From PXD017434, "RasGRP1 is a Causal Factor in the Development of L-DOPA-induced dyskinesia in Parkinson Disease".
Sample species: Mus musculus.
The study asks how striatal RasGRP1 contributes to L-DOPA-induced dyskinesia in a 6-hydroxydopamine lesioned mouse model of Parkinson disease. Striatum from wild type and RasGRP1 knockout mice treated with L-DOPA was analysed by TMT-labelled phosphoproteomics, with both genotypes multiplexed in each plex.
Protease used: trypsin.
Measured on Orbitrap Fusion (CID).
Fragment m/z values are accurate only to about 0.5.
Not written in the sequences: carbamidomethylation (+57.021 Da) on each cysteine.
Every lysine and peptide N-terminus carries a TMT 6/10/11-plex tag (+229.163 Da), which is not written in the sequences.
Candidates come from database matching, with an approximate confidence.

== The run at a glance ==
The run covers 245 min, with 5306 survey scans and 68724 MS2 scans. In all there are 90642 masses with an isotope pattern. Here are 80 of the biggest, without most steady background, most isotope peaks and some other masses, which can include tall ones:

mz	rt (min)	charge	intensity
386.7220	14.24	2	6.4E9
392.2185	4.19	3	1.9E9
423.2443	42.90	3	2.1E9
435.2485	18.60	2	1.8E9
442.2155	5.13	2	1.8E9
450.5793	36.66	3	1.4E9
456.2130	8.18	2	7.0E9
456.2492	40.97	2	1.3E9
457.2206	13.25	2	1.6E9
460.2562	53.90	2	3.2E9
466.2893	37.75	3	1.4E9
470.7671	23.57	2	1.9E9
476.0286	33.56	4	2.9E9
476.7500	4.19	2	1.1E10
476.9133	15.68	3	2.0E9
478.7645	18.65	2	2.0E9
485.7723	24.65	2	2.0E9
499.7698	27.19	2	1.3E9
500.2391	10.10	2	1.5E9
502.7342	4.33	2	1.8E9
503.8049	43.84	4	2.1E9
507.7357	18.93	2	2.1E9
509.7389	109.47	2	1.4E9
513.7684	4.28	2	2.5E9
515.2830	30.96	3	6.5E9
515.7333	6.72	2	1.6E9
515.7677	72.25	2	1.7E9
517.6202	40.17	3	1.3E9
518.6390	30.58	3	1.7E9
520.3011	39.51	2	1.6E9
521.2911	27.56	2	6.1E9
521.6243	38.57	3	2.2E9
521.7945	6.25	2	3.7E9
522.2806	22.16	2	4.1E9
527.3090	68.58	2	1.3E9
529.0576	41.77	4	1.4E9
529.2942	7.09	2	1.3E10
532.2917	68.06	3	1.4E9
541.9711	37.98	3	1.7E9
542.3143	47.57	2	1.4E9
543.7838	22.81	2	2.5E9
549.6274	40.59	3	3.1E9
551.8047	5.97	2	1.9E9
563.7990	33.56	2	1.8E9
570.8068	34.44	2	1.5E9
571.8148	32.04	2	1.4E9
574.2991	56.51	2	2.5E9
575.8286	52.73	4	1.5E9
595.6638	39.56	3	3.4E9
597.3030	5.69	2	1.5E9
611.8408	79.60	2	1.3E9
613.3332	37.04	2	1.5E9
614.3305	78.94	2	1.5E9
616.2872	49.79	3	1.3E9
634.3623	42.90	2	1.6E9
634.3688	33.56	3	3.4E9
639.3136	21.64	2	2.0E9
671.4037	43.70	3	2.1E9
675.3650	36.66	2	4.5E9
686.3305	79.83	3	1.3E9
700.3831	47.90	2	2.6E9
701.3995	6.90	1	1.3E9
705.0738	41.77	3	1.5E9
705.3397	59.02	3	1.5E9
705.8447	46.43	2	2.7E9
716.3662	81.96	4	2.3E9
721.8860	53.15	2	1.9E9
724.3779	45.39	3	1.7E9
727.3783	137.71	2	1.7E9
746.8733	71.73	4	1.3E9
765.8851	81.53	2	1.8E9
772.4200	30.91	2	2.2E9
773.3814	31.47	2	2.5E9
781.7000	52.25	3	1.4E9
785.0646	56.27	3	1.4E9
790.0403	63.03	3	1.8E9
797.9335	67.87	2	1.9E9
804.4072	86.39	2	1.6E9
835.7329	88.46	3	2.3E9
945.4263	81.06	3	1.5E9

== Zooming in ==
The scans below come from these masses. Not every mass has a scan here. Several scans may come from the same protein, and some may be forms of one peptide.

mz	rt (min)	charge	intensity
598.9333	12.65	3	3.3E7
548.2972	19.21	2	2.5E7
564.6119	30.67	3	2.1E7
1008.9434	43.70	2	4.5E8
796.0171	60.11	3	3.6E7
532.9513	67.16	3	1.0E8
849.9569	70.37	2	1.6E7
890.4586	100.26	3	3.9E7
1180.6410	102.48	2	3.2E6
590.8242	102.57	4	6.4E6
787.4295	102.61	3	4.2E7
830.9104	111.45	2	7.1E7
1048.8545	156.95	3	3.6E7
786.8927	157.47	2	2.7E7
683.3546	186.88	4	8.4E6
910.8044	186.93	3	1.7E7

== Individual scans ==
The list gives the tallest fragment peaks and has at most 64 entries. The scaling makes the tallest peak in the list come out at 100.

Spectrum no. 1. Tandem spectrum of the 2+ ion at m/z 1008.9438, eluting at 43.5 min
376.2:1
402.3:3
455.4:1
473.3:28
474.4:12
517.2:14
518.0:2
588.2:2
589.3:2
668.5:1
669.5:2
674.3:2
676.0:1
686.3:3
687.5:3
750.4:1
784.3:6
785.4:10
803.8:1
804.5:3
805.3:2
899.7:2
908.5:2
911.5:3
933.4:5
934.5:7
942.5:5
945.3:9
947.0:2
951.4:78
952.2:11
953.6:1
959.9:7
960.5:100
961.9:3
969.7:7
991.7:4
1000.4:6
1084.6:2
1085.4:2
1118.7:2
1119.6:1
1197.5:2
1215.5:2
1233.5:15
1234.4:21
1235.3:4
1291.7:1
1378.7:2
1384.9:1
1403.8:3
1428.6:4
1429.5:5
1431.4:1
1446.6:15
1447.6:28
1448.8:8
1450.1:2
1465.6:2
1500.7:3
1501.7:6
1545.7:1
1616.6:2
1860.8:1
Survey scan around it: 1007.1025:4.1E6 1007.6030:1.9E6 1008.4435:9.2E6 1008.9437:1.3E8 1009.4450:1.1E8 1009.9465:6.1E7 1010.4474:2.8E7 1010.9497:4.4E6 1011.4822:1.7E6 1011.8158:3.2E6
Hits: not identified

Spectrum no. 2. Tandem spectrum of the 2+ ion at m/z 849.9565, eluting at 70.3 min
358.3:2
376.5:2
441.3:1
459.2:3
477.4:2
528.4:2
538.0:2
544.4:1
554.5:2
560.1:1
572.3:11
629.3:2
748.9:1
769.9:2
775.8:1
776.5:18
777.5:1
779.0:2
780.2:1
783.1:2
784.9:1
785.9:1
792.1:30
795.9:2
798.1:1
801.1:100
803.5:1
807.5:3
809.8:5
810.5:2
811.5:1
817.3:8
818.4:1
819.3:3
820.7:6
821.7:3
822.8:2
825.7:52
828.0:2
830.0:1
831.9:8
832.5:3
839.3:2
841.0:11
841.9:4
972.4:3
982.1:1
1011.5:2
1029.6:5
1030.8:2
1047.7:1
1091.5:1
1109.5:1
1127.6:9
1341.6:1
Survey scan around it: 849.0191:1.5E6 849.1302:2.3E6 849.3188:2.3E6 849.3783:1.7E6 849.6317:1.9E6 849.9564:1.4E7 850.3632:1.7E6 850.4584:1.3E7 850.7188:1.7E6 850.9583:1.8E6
Hits: {"QTLPSS[Phospho]PTTTK": "about even, 60%", "QTLPS[Phospho]SPTTTK": "less likely, 35%"}
Protein: RNA-binding protein Nova-1 (Nova1, Q9JKN6)
Fragment matches under the best match:
358.3:2 "none"
376.5:2 "none"
441.3:1 "none"
459.2:3 "b2"
477.4:2 "y2"
528.4:2 "none"
538.0:2 "none"
544.4:1 "none"
554.5:2 "b3-H2O"
560.1:1 "none"
572.3:11 "b3"
629.3:2 "none"
748.9:1 "none"
769.9:2 "none"
775.8:1 "none"
776.5:18 "y5"
777.5:1 "y5 isotope"
779.0:2 "none"
780.2:1 "none"
783.1:2 "none"
784.9:1 "none"
785.9:1 "none"
792.1:30 "none"
795.9:2 "none"
798.1:1 "none"
801.1:100 "precursor-H3PO4++"
803.5:1 "none"
807.5:3 "none"
809.8:5 "none"
810.5:2 "none"
811.5:1 "none"
817.3:8 "none"
818.4:1 "none"
819.3:3 "none"
820.7:6 "none"
821.7:3 "none"
822.8:2 "none"
825.7:52 "none"
828.0:2 "none"
830.0:1 "none"
831.9:8 "none"
832.5:3 "none"
839.3:2 "none"
841.0:11 "precursor-H2O++"
841.9:4 "none"
972.4:3 "none"
982.1:1 "none"
1011.5:2 "none"
1029.6:5 "y8-H3PO4"
1030.8:2 "none"
1047.7:1 "none"
1091.5:1 "none"
1109.5:1 "none"
1127.6:9 "y8"
1341.6:1 "none"

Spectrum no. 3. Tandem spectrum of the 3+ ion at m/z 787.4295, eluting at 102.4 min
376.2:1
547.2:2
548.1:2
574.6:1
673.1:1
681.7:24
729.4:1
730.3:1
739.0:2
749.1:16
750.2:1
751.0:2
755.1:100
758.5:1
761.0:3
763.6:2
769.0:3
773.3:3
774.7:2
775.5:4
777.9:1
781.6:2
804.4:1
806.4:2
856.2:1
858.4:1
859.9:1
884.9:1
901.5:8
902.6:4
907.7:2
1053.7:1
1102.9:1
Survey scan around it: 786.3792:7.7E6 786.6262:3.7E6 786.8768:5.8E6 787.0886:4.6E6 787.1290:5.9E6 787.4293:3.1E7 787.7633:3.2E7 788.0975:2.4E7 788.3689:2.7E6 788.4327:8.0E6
Hits: {"AMDATLS[Phospho]PTKTETVK": "about even, 45%", "AMDAT[Phospho]LSPTKTETVK": "about even, 40%"}
Protein: Microtubule-actin cross-linking factor 1, isoforms 1/2/3/4 (Macf1, Q9QXZ0)
Fragment matches under the best match:
376.2:1 "none"
547.2:2 "none"
548.1:2 "none"
574.6:1 "none"
673.1:1 "none"
681.7:24 "y8++"
729.4:1 "none"
730.3:1 "none"
739.0:2 "none"
749.1:16 "none"
750.2:1 "none"
751.0:2 "none"
755.1:100 "precursor-H3PO4+++"
758.5:1 "none"
761.0:3 "none"
763.6:2 "none"
769.0:3 "b10-H2O++"
773.3:3 "none"
774.7:2 "none"
775.5:4 "none"
777.9:1 "none"
781.6:2 "none"
804.4:1 "none"
806.4:2 "y5"
856.2:1 "none"
858.4:1 "none"
859.9:1 "none"
884.9:1 "none"
901.5:8 "b7-H3PO4"
902.6:4 "b7-H3PO4 isotope"
907.7:2 "none"
1053.7:1 "none"
1102.9:1 "none"

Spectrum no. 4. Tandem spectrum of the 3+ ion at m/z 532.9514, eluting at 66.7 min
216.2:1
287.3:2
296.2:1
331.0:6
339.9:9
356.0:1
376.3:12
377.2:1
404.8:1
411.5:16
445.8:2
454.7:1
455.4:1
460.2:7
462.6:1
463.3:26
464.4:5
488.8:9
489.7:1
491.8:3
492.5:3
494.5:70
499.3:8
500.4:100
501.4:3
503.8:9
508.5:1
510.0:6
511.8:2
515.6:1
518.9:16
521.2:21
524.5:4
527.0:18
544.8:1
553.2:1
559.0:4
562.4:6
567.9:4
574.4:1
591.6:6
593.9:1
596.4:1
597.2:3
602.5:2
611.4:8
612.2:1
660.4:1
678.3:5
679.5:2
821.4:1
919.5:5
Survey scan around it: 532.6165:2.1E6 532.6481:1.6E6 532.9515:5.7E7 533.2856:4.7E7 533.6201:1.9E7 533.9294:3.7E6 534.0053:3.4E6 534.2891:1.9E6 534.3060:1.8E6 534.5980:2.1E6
Hits: {"SLS[Phospho]PPQSQSK": "about even, 60%", "S[Phospho]LSPPQSQSK": "less likely, 35%"}
Protein: BAR/IMD domain-containing adapter protein 2 (Baiap2, Q8BKX1)
Fragment matches under the best match:
216.2:1 "none"
287.3:2 "none"
296.2:1 "none"
331.0:6 "none"
339.9:9 "y4++"
356.0:1 "none"
376.3:12 "y1"
377.2:1 "y1 isotope"
404.8:1 "none"
411.5:16 "b6-H3PO4++"
445.8:2 "none"
454.7:1 "none"
455.4:1 "none"
460.2:7 "b6++"
462.6:1 "none"
463.3:26 "y2"
464.4:5 "y2 isotope"
488.8:9 "none"
489.7:1 "none"
491.8:3 "y7-H2O++"
492.5:3 "none"
494.5:70 "b7-H2O++"
499.3:8 "b3-H3PO4"
500.4:100 "precursor-H3PO4+++"
501.4:3 "none"
503.8:9 "b7++"
508.5:1 "none"
510.0:6 "none"
511.8:2 "none"
515.6:1 "none"
518.9:16 "b8-H3PO4++"
521.2:21 "none"
524.5:4 "none"
527.0:18 "precursor-H2O+++"
544.8:1 "none"
553.2:1 "none"
559.0:4 "none"
562.4:6 "b9-H3PO4++"
567.9:4 "b8++"
574.4:1 "none"
591.6:6 "none"
593.9:1 "none"
596.4:1 "b4-H3PO4"
597.2:3 "b3"
602.5:2 "none"
611.4:8 "b9++"
612.2:1 "none"
660.4:1 "none"
678.3:5 "y4"
679.5:2 "y4 isotope"
821.4:1 "b6-H3PO4"
919.5:5 "b6"

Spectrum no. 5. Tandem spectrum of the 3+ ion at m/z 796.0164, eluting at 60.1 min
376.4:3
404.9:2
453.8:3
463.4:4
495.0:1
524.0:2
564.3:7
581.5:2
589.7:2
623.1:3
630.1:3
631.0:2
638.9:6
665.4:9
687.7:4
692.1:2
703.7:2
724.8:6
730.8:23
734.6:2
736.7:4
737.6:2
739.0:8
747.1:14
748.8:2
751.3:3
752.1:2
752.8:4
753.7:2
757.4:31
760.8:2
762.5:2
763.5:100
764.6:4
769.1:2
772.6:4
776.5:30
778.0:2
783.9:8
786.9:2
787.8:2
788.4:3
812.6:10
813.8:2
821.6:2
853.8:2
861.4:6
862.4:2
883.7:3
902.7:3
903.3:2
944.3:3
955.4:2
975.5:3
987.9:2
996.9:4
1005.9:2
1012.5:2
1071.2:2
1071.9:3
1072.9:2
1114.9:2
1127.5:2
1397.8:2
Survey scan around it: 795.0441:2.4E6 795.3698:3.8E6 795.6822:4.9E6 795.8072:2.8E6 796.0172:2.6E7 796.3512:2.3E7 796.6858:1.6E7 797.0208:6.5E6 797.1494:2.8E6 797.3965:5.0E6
Hits: {"RTHS[Phospho]DAS[Phospho]DDEAFTTSK": "about even, 60%", "RT[Phospho]HSDAS[Phospho]DDEAFTTSK": "less likely, 35%"}
Protein: Rho GTPase-activating protein 5 (Arhgap5, P97393)
Fragment matches under the best match:
376.4:3 "y1"
404.9:2 "none"
453.8:3 "b5++"
463.4:4 "y2"
495.0:1 "none"
524.0:2 "b7-H3PO4++"
564.3:7 "none"
581.5:2 "none"
589.7:2 "none"
623.1:3 "none"
630.1:3 "none"
631.0:2 "none"
638.9:6 "b9-H3PO4++"
665.4:9 "y4"
687.7:4 "none"
692.1:2 "none"
703.7:2 "none"
724.8:6 "none"
730.8:23 "none"
734.6:2 "none"
736.7:4 "none"
737.6:2 "none"
739.0:8 "b11-H3PO4++"
747.1:14 "none"
748.8:2 "none"
751.3:3 "none"
752.1:2 "none"
752.8:4 "none"
753.7:2 "none"
757.4:31 "none"
760.8:2 "none"
762.5:2 "none"
763.5:100 "precursor-H3PO4+++"
764.6:4 "none"
769.1:2 "none"
772.6:4 "none"
776.5:30 "none"
778.0:2 "none"
783.9:8 "none"
786.9:2 "none"
787.8:2 "none"
788.4:3 "none"
812.6:10 "y5"
813.8:2 "none"
821.6:2 "none"
853.8:2 "none"
861.4:6 "b12++"
862.4:2 "none"
883.7:3 "y6"
902.7:3 "none"
903.3:2 "none"
944.3:3 "none"
955.4:2 "none"
975.5:3 "none"
987.9:2 "none"
996.9:4 "b15-H2O++"
1005.9:2 "none"
1012.5:2 "y7"
1071.2:2 "none"
1071.9:3 "none"
1072.9:2 "none"
1114.9:2 "none"
1127.5:2 "none"
1397.8:2 "none"

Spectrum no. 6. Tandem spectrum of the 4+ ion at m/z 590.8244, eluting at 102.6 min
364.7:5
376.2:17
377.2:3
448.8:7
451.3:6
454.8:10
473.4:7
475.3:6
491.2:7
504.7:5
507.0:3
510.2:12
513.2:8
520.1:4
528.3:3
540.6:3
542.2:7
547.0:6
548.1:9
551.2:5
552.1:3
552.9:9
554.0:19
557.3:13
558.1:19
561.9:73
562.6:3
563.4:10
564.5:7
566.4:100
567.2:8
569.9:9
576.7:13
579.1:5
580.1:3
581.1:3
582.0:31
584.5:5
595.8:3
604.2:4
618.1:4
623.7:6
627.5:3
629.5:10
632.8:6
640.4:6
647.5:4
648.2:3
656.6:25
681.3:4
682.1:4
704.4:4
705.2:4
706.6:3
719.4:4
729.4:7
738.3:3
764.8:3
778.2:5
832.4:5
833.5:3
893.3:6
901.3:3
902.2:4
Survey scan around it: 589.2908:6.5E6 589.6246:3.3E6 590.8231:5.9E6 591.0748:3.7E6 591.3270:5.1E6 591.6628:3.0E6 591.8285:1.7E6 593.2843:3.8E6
Hits: {"AMDATLS[Phospho]PTKTETVK": "highly likely, 95%"}
Protein: Microtubule-actin cross-linking factor 1, isoforms 1/2/3/4 (Macf1, Q9QXZ0)
Fragment matches:
364.7:5 "none"
376.2:17 "y1"
377.2:3 "y1 isotope"
448.8:7 "none"
451.3:6 "none"
454.8:10 "y8+++"
473.4:7 "none"
475.3:6 "y2"
491.2:7 "none"
504.7:5 "none"
507.0:3 "none"
510.2:12 "none"
513.2:8 "none"
520.1:4 "none"
528.3:3 "none"
540.6:3 "none"
542.2:7 "none"
547.0:6 "none"
548.1:9 "none"
551.2:5 "none"
552.1:3 "none"
552.9:9 "none"
554.0:19 "none"
557.3:13 "none"
558.1:19 "none"
561.9:73 "none"
562.6:3 "none"
563.4:10 "none"
564.5:7 "none"
566.4:100 "precursor-H3PO4++++"
567.2:8 "none"
569.9:9 "none"
576.7:13 "none"
579.1:5 "none"
580.1:3 "none"
581.1:3 "none"
582.0:31 "y11+++"
584.5:5 "none"
595.8:3 "none"
604.2:4 "none"
618.1:4 "none"
623.7:6 "none"
627.5:3 "none"
629.5:10 "none"
632.8:6 "none"
640.4:6 "none"
647.5:4 "none"
648.2:3 "none"
656.6:25 "none"
681.3:4 "none"
682.1:4 "none"
704.4:4 "none"
705.2:4 "none"
706.6:3 "none"
719.4:4 "b5"
729.4:7 "none"
738.3:3 "none"
764.8:3 "none"
778.2:5 "none"
832.4:5 "b6"
833.5:3 "b6 isotope"
893.3:6 "none"
901.3:3 "none"
902.2:4 "none"

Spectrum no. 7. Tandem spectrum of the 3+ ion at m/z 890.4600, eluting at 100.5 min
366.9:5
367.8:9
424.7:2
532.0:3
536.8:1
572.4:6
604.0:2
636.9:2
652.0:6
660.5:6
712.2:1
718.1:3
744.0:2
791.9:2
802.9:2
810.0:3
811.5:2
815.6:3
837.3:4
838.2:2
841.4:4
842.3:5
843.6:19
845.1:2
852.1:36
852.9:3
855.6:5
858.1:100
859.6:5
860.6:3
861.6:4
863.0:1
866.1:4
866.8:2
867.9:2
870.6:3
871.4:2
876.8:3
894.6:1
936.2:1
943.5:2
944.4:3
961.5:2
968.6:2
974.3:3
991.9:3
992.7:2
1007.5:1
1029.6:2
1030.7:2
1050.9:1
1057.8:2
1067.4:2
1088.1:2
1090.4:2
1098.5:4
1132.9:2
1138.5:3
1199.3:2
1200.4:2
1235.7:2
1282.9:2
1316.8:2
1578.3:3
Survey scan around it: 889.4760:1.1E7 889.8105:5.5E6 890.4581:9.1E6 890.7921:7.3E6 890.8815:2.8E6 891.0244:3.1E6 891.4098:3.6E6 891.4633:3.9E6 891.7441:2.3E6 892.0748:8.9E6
Hits: {"GGIDNPAITS[Phospho]DQEVDDKK": "about even, 60%", "GGIDNPAIT[Phospho]SDQEVDDKK": "about even, 40%"}
Protein: Rho GTPase-activating protein 5 (Arhgap5, P97393)
Fragment matches under the best match:
366.9:5 "none"
367.8:9 "none"
424.7:2 "none"
532.0:3 "y5++"
536.8:1 "none"
572.4:6 "b4"
604.0:2 "none"
636.9:2 "none"
652.0:6 "none"
660.5:6 "y7++"
712.2:1 "none"
718.1:3 "y8++"
744.0:2 "none"
791.9:2 "none"
802.9:2 "y10-H3PO4++"
810.0:3 "none"
811.5:2 "none"
815.6:3 "none"
837.3:4 "none"
838.2:2 "none"
841.4:4 "none"
842.3:5 "none"
843.6:19 "none"
845.1:2 "none"
852.1:36 "y10++"
852.9:3 "none"
855.6:5 "none"
858.1:100 "precursor-H3PO4+++"
859.6:5 "y11-H3PO4++"
860.6:3 "none"
861.6:4 "none"
863.0:1 "none"
866.1:4 "none"
866.8:2 "none"
867.9:2 "none"
870.6:3 "none"
871.4:2 "none"
876.8:3 "none"
894.6:1 "none"
936.2:1 "none"
943.5:2 "none"
944.4:3 "none"
961.5:2 "none"
968.6:2 "none"
974.3:3 "none"
991.9:3 "none"
992.7:2 "none"
1007.5:1 "none"
1029.6:2 "none"
1030.7:2 "none"
1050.9:1 "none"
1057.8:2 "none"
1067.4:2 "none"
1088.1:2 "none"
1090.4:2 "none"
1098.5:4 "none"
1132.9:2 "none"
1138.5:3 "b17-H2O++"
1199.3:2 "none"
1200.4:2 "none"
1235.7:2 "none"
1282.9:2 "none"
1316.8:2 "none"
1578.3:3 "none"

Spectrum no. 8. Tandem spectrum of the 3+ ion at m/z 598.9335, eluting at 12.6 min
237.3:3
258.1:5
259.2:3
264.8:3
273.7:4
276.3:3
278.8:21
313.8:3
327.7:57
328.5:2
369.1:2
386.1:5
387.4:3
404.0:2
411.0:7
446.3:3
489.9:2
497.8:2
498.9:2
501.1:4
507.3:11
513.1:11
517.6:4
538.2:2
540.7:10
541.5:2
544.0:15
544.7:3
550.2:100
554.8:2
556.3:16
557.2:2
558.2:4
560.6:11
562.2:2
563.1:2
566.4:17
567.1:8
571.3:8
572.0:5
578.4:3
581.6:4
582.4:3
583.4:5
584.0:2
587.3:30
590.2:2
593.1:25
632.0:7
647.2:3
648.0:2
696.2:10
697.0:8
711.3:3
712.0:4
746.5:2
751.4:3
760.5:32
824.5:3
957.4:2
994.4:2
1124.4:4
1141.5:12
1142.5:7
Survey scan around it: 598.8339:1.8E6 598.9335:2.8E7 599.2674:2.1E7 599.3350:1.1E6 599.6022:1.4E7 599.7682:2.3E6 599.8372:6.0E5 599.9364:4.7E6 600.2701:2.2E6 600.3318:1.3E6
Hits: {"SRT[Phospho]PSASHEEQQE": "more likely than not, 75%", "S[Phospho]RTPSASHEEQQE": "less likely, 20%"}
Protein: Small glutamine-rich tetratricopeptide repeat-containing protein alpha (Sgta, Q8BJU0)
Fragment matches under the best match:
237.3:3 "b2++"
258.1:5 "y2-H2O"
259.2:3 "none"
264.8:3 "none"
273.7:4 "none"
276.3:3 "y2"
278.8:21 "b3-H3PO4++"
313.8:3 "none"
327.7:57 "none"
328.5:2 "none"
369.1:2 "none"
386.1:5 "y3-H2O"
387.4:3 "none"
404.0:2 "y3"
411.0:7 "none"
446.3:3 "none"
489.9:2 "none"
497.8:2 "none"
498.9:2 "b7++"
501.1:4 "none"
507.3:11 "b11+++"
513.1:11 "none"
517.6:4 "none"
538.2:2 "none"
540.7:10 "none"
541.5:2 "none"
544.0:15 "none"
544.7:3 "none"
550.2:100 "b12+++"
554.8:2 "none"
556.3:16 "b3-H3PO4"
557.2:2 "b3-H3PO4 isotope"
558.2:4 "none"
560.6:11 "none"
562.2:2 "none"
563.1:2 "none"
566.4:17 "precursor-H3PO4+++"
567.1:8 "none"
571.3:8 "y10++"
572.0:5 "none"
578.4:3 "none"
581.6:4 "none"
582.4:3 "none"
583.4:5 "none"
584.0:2 "none"
587.3:30 "none"
590.2:2 "none"
593.1:25 "precursor-H2O+++"
632.0:7 "b9++"
647.2:3 "b10-H3PO4++"
648.0:2 "none"
696.2:10 "b10++"
697.0:8 "none"
711.3:3 "b11-H3PO4++"
712.0:4 "none"
746.5:2 "none"
751.4:3 "b4"
760.5:32 "b11++"
824.5:3 "b12++"
957.4:2 "y8"
994.4:2 "none"
1124.4:4 "none"
1141.5:12 "y10"
1142.5:7 "y10 isotope"

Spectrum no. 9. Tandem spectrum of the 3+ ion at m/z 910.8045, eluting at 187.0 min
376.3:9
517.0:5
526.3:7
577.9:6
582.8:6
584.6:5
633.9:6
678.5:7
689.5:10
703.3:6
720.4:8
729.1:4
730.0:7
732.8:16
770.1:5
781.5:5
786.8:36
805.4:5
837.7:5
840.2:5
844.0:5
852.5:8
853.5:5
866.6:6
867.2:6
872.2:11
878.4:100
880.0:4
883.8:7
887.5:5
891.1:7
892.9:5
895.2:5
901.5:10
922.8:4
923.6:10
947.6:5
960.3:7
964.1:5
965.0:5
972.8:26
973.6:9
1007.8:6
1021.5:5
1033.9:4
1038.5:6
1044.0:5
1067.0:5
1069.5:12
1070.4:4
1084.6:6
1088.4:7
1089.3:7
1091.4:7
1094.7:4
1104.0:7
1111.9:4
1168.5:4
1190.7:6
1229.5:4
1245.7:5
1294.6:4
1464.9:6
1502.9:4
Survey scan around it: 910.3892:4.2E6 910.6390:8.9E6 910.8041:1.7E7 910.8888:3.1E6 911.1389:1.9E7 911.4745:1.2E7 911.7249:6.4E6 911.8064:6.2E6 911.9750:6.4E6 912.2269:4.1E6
Hits: {"DTQDIVHDLES[Phospho]PGIDPSIIK": "highly likely, 95%"}
Protein: Microtubule-actin cross-linking factor 1, isoforms 1/2/3/4 (Macf1, Q9QXZ0)
Fragment matches:
376.3:9 "y1"
517.0:5 "none"
526.3:7 "none"
577.9:6 "none"
582.8:6 "none"
584.6:5 "none"
633.9:6 "none"
678.5:7 "none"
689.5:10 "y4 or b4"
703.3:6 "none"
720.4:8 "none"
729.1:4 "none"
730.0:7 "none"
732.8:16 "y11++ or b11-H3PO4++"
770.1:5 "none"
781.5:5 "b12-H3PO4++"
786.8:36 "y5"
805.4:5 "none"
837.7:5 "none"
840.2:5 "none"
844.0:5 "none"
852.5:8 "none"
853.5:5 "none"
866.6:6 "none"
867.2:6 "none"
872.2:11 "none"
878.4:100 "precursor-H3PO4+++"
880.0:4 "none"
883.8:7 "none"
887.5:5 "none"
891.1:7 "none"
892.9:5 "none"
895.2:5 "none"
901.5:10 "y6 or b6"
922.8:4 "none"
923.6:10 "none"
947.6:5 "none"
960.3:7 "none"
964.1:5 "none"
965.0:5 "none"
972.8:26 "none"
973.6:9 "none"
1007.8:6 "none"
1021.5:5 "none"
1033.9:4 "none"
1038.5:6 "b7"
1044.0:5 "none"
1067.0:5 "none"
1069.5:12 "none"
1070.4:4 "none"
1084.6:6 "none"
1088.4:7 "none"
1089.3:7 "none"
1091.4:7 "none"
1094.7:4 "none"
1104.0:7 "none"
1111.9:4 "none"
1168.5:4 "none"
1190.7:6 "none"
1229.5:4 "none"
1245.7:5 "none"
1294.6:4 "none"
1464.9:6 "none"
1502.9:4 "none"

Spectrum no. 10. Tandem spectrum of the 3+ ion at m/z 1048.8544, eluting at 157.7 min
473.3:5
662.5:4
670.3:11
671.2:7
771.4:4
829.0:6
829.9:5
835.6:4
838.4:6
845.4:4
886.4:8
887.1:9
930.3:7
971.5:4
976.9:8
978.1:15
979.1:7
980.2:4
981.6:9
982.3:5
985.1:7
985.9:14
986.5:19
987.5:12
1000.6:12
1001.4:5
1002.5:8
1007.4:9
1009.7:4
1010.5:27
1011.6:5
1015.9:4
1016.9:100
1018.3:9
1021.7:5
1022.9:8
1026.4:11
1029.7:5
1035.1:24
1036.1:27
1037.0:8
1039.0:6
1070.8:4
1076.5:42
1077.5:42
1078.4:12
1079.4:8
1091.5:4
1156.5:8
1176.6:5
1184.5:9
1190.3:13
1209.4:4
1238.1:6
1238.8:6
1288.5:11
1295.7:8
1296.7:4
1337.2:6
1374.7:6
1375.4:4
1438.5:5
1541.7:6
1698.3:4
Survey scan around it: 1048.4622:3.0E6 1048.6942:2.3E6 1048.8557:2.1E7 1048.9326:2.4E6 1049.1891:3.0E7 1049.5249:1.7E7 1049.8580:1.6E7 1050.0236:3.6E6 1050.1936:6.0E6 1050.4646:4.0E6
Hits: {"SSS[Phospho]TGNLLDKDDLALPPPDYGTSSR": "less likely, 30%", "SS[Phospho]STGNLLDKDDLALPPPDYGTSSR": "less likely, 25%", "S[Phospho]SSTGNLLDKDDLALPPPDYGTSSR": "less likely, 15%", "SSST[Phospho]GNLLDKDDLALPPPDYGTSSR": "less likely, 10%"}
Protein: BAR/IMD domain-containing adapter protein 2 (Baiap2, Q8BKX1)
Fragment matches under the best match:
473.3:5 "b3-H3PO4"
662.5:4 "none"
670.3:11 "y6"
671.2:7 "none"
771.4:4 "b10++"
829.0:6 "b11++"
829.9:5 "none"
835.6:4 "none"
838.4:6 "none"
845.4:4 "none"
886.4:8 "b12++"
887.1:9 "none"
930.3:7 "none"
971.5:4 "b8-H3PO4"
976.9:8 "none"
978.1:15 "none"
979.1:7 "none"
980.2:4 "none"
981.6:9 "none"
982.3:5 "none"
985.1:7 "none"
985.9:14 "none"
986.5:19 "b15-H3PO4++"
987.5:12 "none"
1000.6:12 "none"
1001.4:5 "none"
1002.5:8 "none"
1007.4:9 "none"
1009.7:4 "none"
1010.5:27 "none"
1011.6:5 "none"
1015.9:4 "none"
1016.9:100 "none"
1018.3:9 "none"
1021.7:5 "none"
1022.9:8 "none"
1026.4:11 "b15-H2O++ or b15-NH3++"
1029.7:5 "y17-H2O++"
1035.1:24 "b15++"
1036.1:27 "none"
1037.0:8 "none"
1039.0:6 "none"
1070.8:4 "none"
1076.5:42 "y10"
1077.5:42 "none"
1078.4:12 "none"
1079.4:8 "none"
1091.5:4 "none"
1156.5:8 "a9"
1176.6:5 "none"
1184.5:9 "b9"
1190.3:13 "none"
1209.4:4 "none"
1238.1:6 "b19++"
1238.8:6 "none"
1288.5:11 "none"
1295.7:8 "none"
1296.7:4 "none"
1337.2:6 "none"
1374.7:6 "none"
1375.4:4 "none"
1438.5:5 "none"
1541.7:6 "b10"
1698.3:4 "none"

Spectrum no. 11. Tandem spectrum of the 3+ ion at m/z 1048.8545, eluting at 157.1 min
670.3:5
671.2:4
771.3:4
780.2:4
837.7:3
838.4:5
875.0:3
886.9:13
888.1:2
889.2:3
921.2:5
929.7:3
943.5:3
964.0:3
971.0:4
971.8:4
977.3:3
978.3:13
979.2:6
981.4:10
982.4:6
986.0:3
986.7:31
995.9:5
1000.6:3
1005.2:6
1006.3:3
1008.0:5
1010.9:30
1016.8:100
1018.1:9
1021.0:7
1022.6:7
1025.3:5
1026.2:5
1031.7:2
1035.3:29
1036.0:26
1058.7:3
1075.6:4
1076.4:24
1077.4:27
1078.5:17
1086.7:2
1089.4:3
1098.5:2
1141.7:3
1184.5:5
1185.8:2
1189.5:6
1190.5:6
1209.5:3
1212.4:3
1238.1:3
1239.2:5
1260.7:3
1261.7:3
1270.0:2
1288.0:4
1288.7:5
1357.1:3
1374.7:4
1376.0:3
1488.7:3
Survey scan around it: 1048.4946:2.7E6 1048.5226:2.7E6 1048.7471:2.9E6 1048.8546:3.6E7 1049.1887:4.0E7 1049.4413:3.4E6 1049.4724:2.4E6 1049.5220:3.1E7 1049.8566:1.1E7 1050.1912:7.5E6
Hits: {"S[Phospho]SSTGNLLDKDDLALPPPDYGTSSR": "less likely, 35%", "SSS[Phospho]TGNLLDKDDLALPPPDYGTSSR": "less likely, 25%", "SS[Phospho]STGNLLDKDDLALPPPDYGTSSR": "less likely, 20%", "SSST[Phospho]GNLLDKDDLALPPPDYGTSSR": "less likely, 15%"}
Protein: BAR/IMD domain-containing adapter protein 2 (Baiap2, Q8BKX1)
Fragment matches under the best match:
670.3:5 "y6"
671.2:4 "none"
771.3:4 "none"
780.2:4 "none"
837.7:3 "none"
838.4:5 "none"
875.0:3 "none"
886.9:13 "b12++"
888.1:2 "none"
889.2:3 "none"
921.2:5 "none"
929.7:3 "b14-H3PO4++"
943.5:3 "none"
964.0:3 "none"
971.0:4 "none"
971.8:4 "none"
977.3:3 "none"
978.3:13 "b14++"
979.2:6 "none"
981.4:10 "y16++"
982.4:6 "none"
986.0:3 "b15-H3PO4++"
986.7:31 "none"
995.9:5 "none"
1000.6:3 "none"
1005.2:6 "none"
1006.3:3 "none"
1008.0:5 "none"
1010.9:30 "none"
1016.8:100 "none"
1018.1:9 "none"
1021.0:7 "none"
1022.6:7 "none"
1025.3:5 "none"
1026.2:5 "none"
1031.7:2 "none"
1035.3:29 "b15++"
1036.0:26 "none"
1058.7:3 "none"
1075.6:4 "none"
1076.4:24 "y10"
1077.4:27 "none"
1078.5:17 "none"
1086.7:2 "none"
1089.4:3 "none"
1098.5:2 "none"
1141.7:3 "none"
1184.5:5 "b9"
1185.8:2 "none"
1189.5:6 "y11"
1190.5:6 "y11 isotope"
1209.5:3 "none"
1212.4:3 "none"
1238.1:3 "b19++"
1239.2:5 "none"
1260.7:3 "y12"
1261.7:3 "none"
1270.0:2 "none"
1288.0:4 "none"
1288.7:5 "none"
1357.1:3 "none"
1374.7:4 "y24++"
1376.0:3 "none"
1488.7:3 "y14"

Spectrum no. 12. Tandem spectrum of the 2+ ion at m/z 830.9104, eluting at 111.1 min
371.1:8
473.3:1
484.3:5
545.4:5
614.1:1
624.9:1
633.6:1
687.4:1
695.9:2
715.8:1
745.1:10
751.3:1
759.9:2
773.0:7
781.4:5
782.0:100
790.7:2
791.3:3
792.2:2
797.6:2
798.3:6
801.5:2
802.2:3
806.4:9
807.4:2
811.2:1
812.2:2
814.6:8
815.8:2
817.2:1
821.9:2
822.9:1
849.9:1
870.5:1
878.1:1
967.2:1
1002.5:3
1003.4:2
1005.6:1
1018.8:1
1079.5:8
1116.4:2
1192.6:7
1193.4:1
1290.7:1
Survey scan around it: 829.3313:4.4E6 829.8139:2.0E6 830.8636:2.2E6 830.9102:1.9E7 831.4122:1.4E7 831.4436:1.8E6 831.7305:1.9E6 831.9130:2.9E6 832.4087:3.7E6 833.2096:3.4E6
Hits: {"LSDSYS[Phospho]NTLPVR": "less likely, 35%", "LSDS[Phospho]YSNTLPVR": "less likely, 35%", "LSDSYSNT[Phospho]LPVR": "less likely, 20%"}
Protein: BAR/IMD domain-containing adapter protein 2 (Baiap2, Q8BKX1)
Fragment matches under the best match:
371.1:8 "y3"
473.3:1 "none"
484.3:5 "y4"
545.4:5 "b3"
614.1:1 "none"
624.9:1 "none"
633.6:1 "none"
687.4:1 "none"
695.9:2 "none"
715.8:1 "none"
745.1:10 "none"
751.3:1 "none"
759.9:2 "none"
773.0:7 "none"
781.4:5 "none"
782.0:100 "precursor-H3PO4++"
790.7:2 "none"
791.3:3 "none"
792.2:2 "none"
797.6:2 "none"
798.3:6 "none"
801.5:2 "none"
802.2:3 "none"
806.4:9 "none"
807.4:2 "none"
811.2:1 "none"
812.2:2 "none"
814.6:8 "none"
815.8:2 "none"
817.2:1 "none"
821.9:2 "precursor-H2O++"
822.9:1 "none"
849.9:1 "none"
870.5:1 "none"
878.1:1 "none"
967.2:1 "none"
1002.5:3 "none"
1003.4:2 "none"
1005.6:1 "none"
1018.8:1 "none"
1079.5:8 "b8-H3PO4"
1116.4:2 "none"
1192.6:7 "b9-H3PO4"
1193.4:1 "b9-H3PO4 isotope"
1290.7:1 "none"

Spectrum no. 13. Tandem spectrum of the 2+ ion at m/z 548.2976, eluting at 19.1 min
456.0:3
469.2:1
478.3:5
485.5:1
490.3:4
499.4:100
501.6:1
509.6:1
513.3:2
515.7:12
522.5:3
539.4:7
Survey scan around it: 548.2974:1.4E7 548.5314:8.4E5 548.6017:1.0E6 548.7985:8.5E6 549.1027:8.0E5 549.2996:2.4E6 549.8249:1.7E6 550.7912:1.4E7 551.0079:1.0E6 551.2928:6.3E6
Hits: {"TLS[Phospho]PGRR": "about even, 50%", "T[Phospho]LSPGRR": "less likely, 5%"}
Protein: Serine/threonine-protein kinase PRP4 homolog (Prp4k, Q61136), if the peptide is right
Fragment matches under the best match:
456.0:3 "none"
469.2:1 "none"
478.3:5 "none"
485.5:1 "none"
490.3:4 "none"
499.4:100 "precursor-H3PO4++"
501.6:1 "none"
509.6:1 "none"
513.3:2 "b3-H3PO4"
515.7:12 "none"
522.5:3 "none"
539.4:7 "precursor-H2O++"

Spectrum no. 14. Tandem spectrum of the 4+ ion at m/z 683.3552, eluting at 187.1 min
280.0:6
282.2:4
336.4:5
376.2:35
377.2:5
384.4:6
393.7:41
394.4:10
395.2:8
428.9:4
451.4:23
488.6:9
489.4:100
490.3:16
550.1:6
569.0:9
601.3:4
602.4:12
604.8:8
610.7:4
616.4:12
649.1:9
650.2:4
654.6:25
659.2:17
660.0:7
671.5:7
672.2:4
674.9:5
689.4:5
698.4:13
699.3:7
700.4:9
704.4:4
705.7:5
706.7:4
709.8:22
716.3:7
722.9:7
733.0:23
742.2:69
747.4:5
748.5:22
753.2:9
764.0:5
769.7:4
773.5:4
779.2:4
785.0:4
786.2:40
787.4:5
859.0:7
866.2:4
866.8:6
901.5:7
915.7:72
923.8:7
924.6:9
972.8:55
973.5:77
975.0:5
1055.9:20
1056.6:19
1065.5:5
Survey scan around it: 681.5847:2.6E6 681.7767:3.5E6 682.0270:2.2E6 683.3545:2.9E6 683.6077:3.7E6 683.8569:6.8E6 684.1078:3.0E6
Hits: {"DTQDIVHDLES[Phospho]PGIDPSIIK": "highly likely, 95%"}
Protein: Microtubule-actin cross-linking factor 1, isoforms 1/2/3/4 (Macf1, Q9QXZ0)
Fragment matches:
280.0:6 "none"
282.2:4 "none"
336.4:5 "none"
376.2:35 "y1"
377.2:5 "y1 isotope"
384.4:6 "none"
393.7:41 "y5++"
394.4:10 "none"
395.2:8 "none"
428.9:4 "none"
451.4:23 "y6++ or b6++"
488.6:9 "none"
489.4:100 "y2"
490.3:16 "y2 isotope"
550.1:6 "none"
569.0:9 "none"
601.3:4 "none"
602.4:12 "y3"
604.8:8 "none"
610.7:4 "none"
616.4:12 "none"
649.1:9 "none"
650.2:4 "none"
654.6:25 "none"
659.2:17 "precursor-H3PO4++++"
660.0:7 "none"
671.5:7 "none"
672.2:4 "none"
674.9:5 "none"
689.4:5 "none"
698.4:13 "b10++"
699.3:7 "none"
700.4:9 "none"
704.4:4 "none"
705.7:5 "none"
706.7:4 "none"
709.8:22 "none"
716.3:7 "none"
722.9:7 "none"
733.0:23 "y11++ or b11-H3PO4++"
742.2:69 "none"
747.4:5 "none"
748.5:22 "none"
753.2:9 "none"
764.0:5 "none"
769.7:4 "none"
773.5:4 "none"
779.2:4 "none"
785.0:4 "none"
786.2:40 "y5"
787.4:5 "y5 isotope"
859.0:7 "b13++"
866.2:4 "none"
866.8:6 "none"
901.5:7 "none"
915.7:72 "y14++ or b14++"
923.8:7 "b15-H3PO4++"
924.6:9 "none"
972.8:55 "none"
973.5:77 "none"
975.0:5 "none"
1055.9:20 "b17-H2O++"
1056.6:19 "none"
1065.5:5 "none"

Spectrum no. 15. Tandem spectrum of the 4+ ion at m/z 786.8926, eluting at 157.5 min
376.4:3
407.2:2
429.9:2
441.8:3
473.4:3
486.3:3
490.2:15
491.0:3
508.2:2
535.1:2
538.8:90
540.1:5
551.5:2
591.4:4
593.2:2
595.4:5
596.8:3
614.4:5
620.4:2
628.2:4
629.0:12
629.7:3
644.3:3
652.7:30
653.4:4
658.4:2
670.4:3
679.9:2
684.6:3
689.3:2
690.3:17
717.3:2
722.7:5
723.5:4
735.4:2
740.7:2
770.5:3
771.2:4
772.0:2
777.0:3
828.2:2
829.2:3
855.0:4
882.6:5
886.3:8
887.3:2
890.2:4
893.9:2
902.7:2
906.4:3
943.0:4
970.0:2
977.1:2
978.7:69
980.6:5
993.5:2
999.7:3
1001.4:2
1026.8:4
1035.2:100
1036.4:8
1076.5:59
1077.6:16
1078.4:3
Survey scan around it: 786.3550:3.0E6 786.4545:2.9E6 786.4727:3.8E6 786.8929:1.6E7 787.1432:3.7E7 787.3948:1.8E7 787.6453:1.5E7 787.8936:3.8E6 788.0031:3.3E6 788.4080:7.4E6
Hits: {"SSST[Phospho]GNLLDKDDLALPPPDYGTSSR": "less likely, 25%", "SS[Phospho]STGNLLDKDDLALPPPDYGTSSR": "less likely, 25%", "SSS[Phospho]TGNLLDKDDLALPPPDYGTSSR": "less likely, 25%", "S[Phospho]SSTGNLLDKDDLALPPPDYGTSSR": "less likely, 15%"}
Protein: BAR/IMD domain-containing adapter protein 2 (Baiap2, Q8BKX1)
Fragment matches under the best match:
376.4:3 "none"
407.2:2 "none"
429.9:2 "none"
441.8:3 "none"
473.4:3 "none"
486.3:3 "none"
490.2:15 "y5-NH3 or y9++"
491.0:3 "none"
508.2:2 "none"
535.1:2 "none"
538.8:90 "y10++"
540.1:5 "none"
551.5:2 "none"
591.4:4 "none"
593.2:2 "none"
595.4:5 "none"
596.8:3 "none"
614.4:5 "none"
620.4:2 "none"
628.2:4 "none"
629.0:12 "none"
629.7:3 "none"
644.3:3 "none"
652.7:30 "none"
653.4:4 "none"
658.4:2 "none"
670.4:3 "y6"
679.9:2 "none"
684.6:3 "none"
689.3:2 "none"
690.3:17 "none"
717.3:2 "none"
722.7:5 "none"
723.5:4 "none"
735.4:2 "none"
740.7:2 "none"
770.5:3 "none"
771.2:4 "none"
772.0:2 "none"
777.0:3 "none"
828.2:2 "none"
829.2:3 "none"
855.0:4 "none"
882.6:5 "none"
886.3:8 "b12++"
887.3:2 "none"
890.2:4 "none"
893.9:2 "none"
902.7:2 "none"
906.4:3 "none"
943.0:4 "none"
970.0:2 "none"
977.1:2 "none"
978.7:69 "b14++"
980.6:5 "none"
993.5:2 "none"
999.7:3 "none"
1001.4:2 "none"
1026.8:4 "none"
1035.2:100 "b15++"
1036.4:8 "none"
1076.5:59 "y10"
1077.6:16 "y10 isotope"
1078.4:3 "none"

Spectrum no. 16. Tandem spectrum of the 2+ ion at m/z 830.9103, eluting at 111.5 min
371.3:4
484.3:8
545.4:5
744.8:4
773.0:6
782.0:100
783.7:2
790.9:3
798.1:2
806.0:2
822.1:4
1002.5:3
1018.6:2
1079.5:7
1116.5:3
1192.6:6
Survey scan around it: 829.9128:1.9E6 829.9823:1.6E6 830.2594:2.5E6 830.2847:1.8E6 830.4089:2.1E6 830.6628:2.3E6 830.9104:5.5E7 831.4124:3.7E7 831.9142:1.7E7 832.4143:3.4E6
Hits: {"LSDSYSNT[Phospho]LPVR": "less likely, 35%", "LSDSYS[Phospho]NTLPVR": "less likely, 30%", "LSDS[Phospho]YSNTLPVR": "less likely, 25%"}
Protein: BAR/IMD domain-containing adapter protein 2 (Baiap2, Q8BKX1)
Fragment matches under the best match:
371.3:4 "y3"
484.3:8 "y4"
545.4:5 "b3"
744.8:4 "none"
773.0:6 "none"
782.0:100 "precursor-H3PO4++"
783.7:2 "none"
790.9:3 "none"
798.1:2 "none"
806.0:2 "none"
822.1:4 "precursor-H2O++"
1002.5:3 "none"
1018.6:2 "y9-H3PO4"
1079.5:7 "b8-H3PO4"
1116.5:3 "y9"
1192.6:6 "b9-H3PO4"

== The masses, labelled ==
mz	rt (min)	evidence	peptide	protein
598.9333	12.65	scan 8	SRT[Phospho]PSASHEEQQE (site uncertain)	Sgta
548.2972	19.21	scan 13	TLS[Phospho]PGRR (uncertain)	Prp4k, if the peptide is right
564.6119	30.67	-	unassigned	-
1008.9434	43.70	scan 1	unassigned	-
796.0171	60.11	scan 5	RTHS[Phospho]DAS[Phospho]DDEAFTTSK (site uncertain)	Arhgap5
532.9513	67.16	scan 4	SLS[Phospho]PPQSQSK (site uncertain)	Baiap2
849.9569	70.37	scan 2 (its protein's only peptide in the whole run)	QTLPSS[Phospho]PTTTK (site uncertain)	Nova1 (rests on one peptide)
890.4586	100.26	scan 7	GGIDNPAITS[Phospho]DQEVDDKK (site uncertain)	Arhgap5
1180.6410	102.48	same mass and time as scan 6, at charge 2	AMDATLS[Phospho]PTKTETVK	Macf1
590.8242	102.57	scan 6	AMDATLS[Phospho]PTKTETVK	Macf1
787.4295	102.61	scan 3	AMDATLS[Phospho]PTKTETVK (site uncertain)	Macf1
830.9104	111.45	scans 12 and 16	LSDSYS[Phospho]NTLPVR (site uncertain)	Baiap2
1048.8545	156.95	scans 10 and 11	S[Phospho]SSTGNLLDKDDLALPPPDYGTSSR (site uncertain)	Baiap2
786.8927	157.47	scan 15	SSST[Phospho]GNLLDKDDLALPPPDYGTSSR (site uncertain)	Baiap2
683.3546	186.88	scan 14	DTQDIVHDLES[Phospho]PGIDPSIIK	Macf1
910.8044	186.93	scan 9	DTQDIVHDLES[Phospho]PGIDPSIIK	Macf1

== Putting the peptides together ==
- Scans 3, 6, 9 and 14: 2 peptides of Microtubule-actin cross-linking factor 1, isoforms 1/2/3/4 (Macf1, Q9QXZ0). These scans cover residues 4452-4466 and 5978-5997 of its 7354 residues.
- Scans 4, 10, 11, 12, 15 and 16: 3 peptides of BAR/IMD domain-containing adapter protein 2 (Baiap2, Q8BKX1). These scans cover residues 324-345 and 453-477 of its 535 residues.
- Scans 5 and 7: 2 peptides of Rho GTPase-activating protein 5 (Arhgap5, P97393). These scans cover residues 1171-1186 and 1210-1227 of its 1503 residues.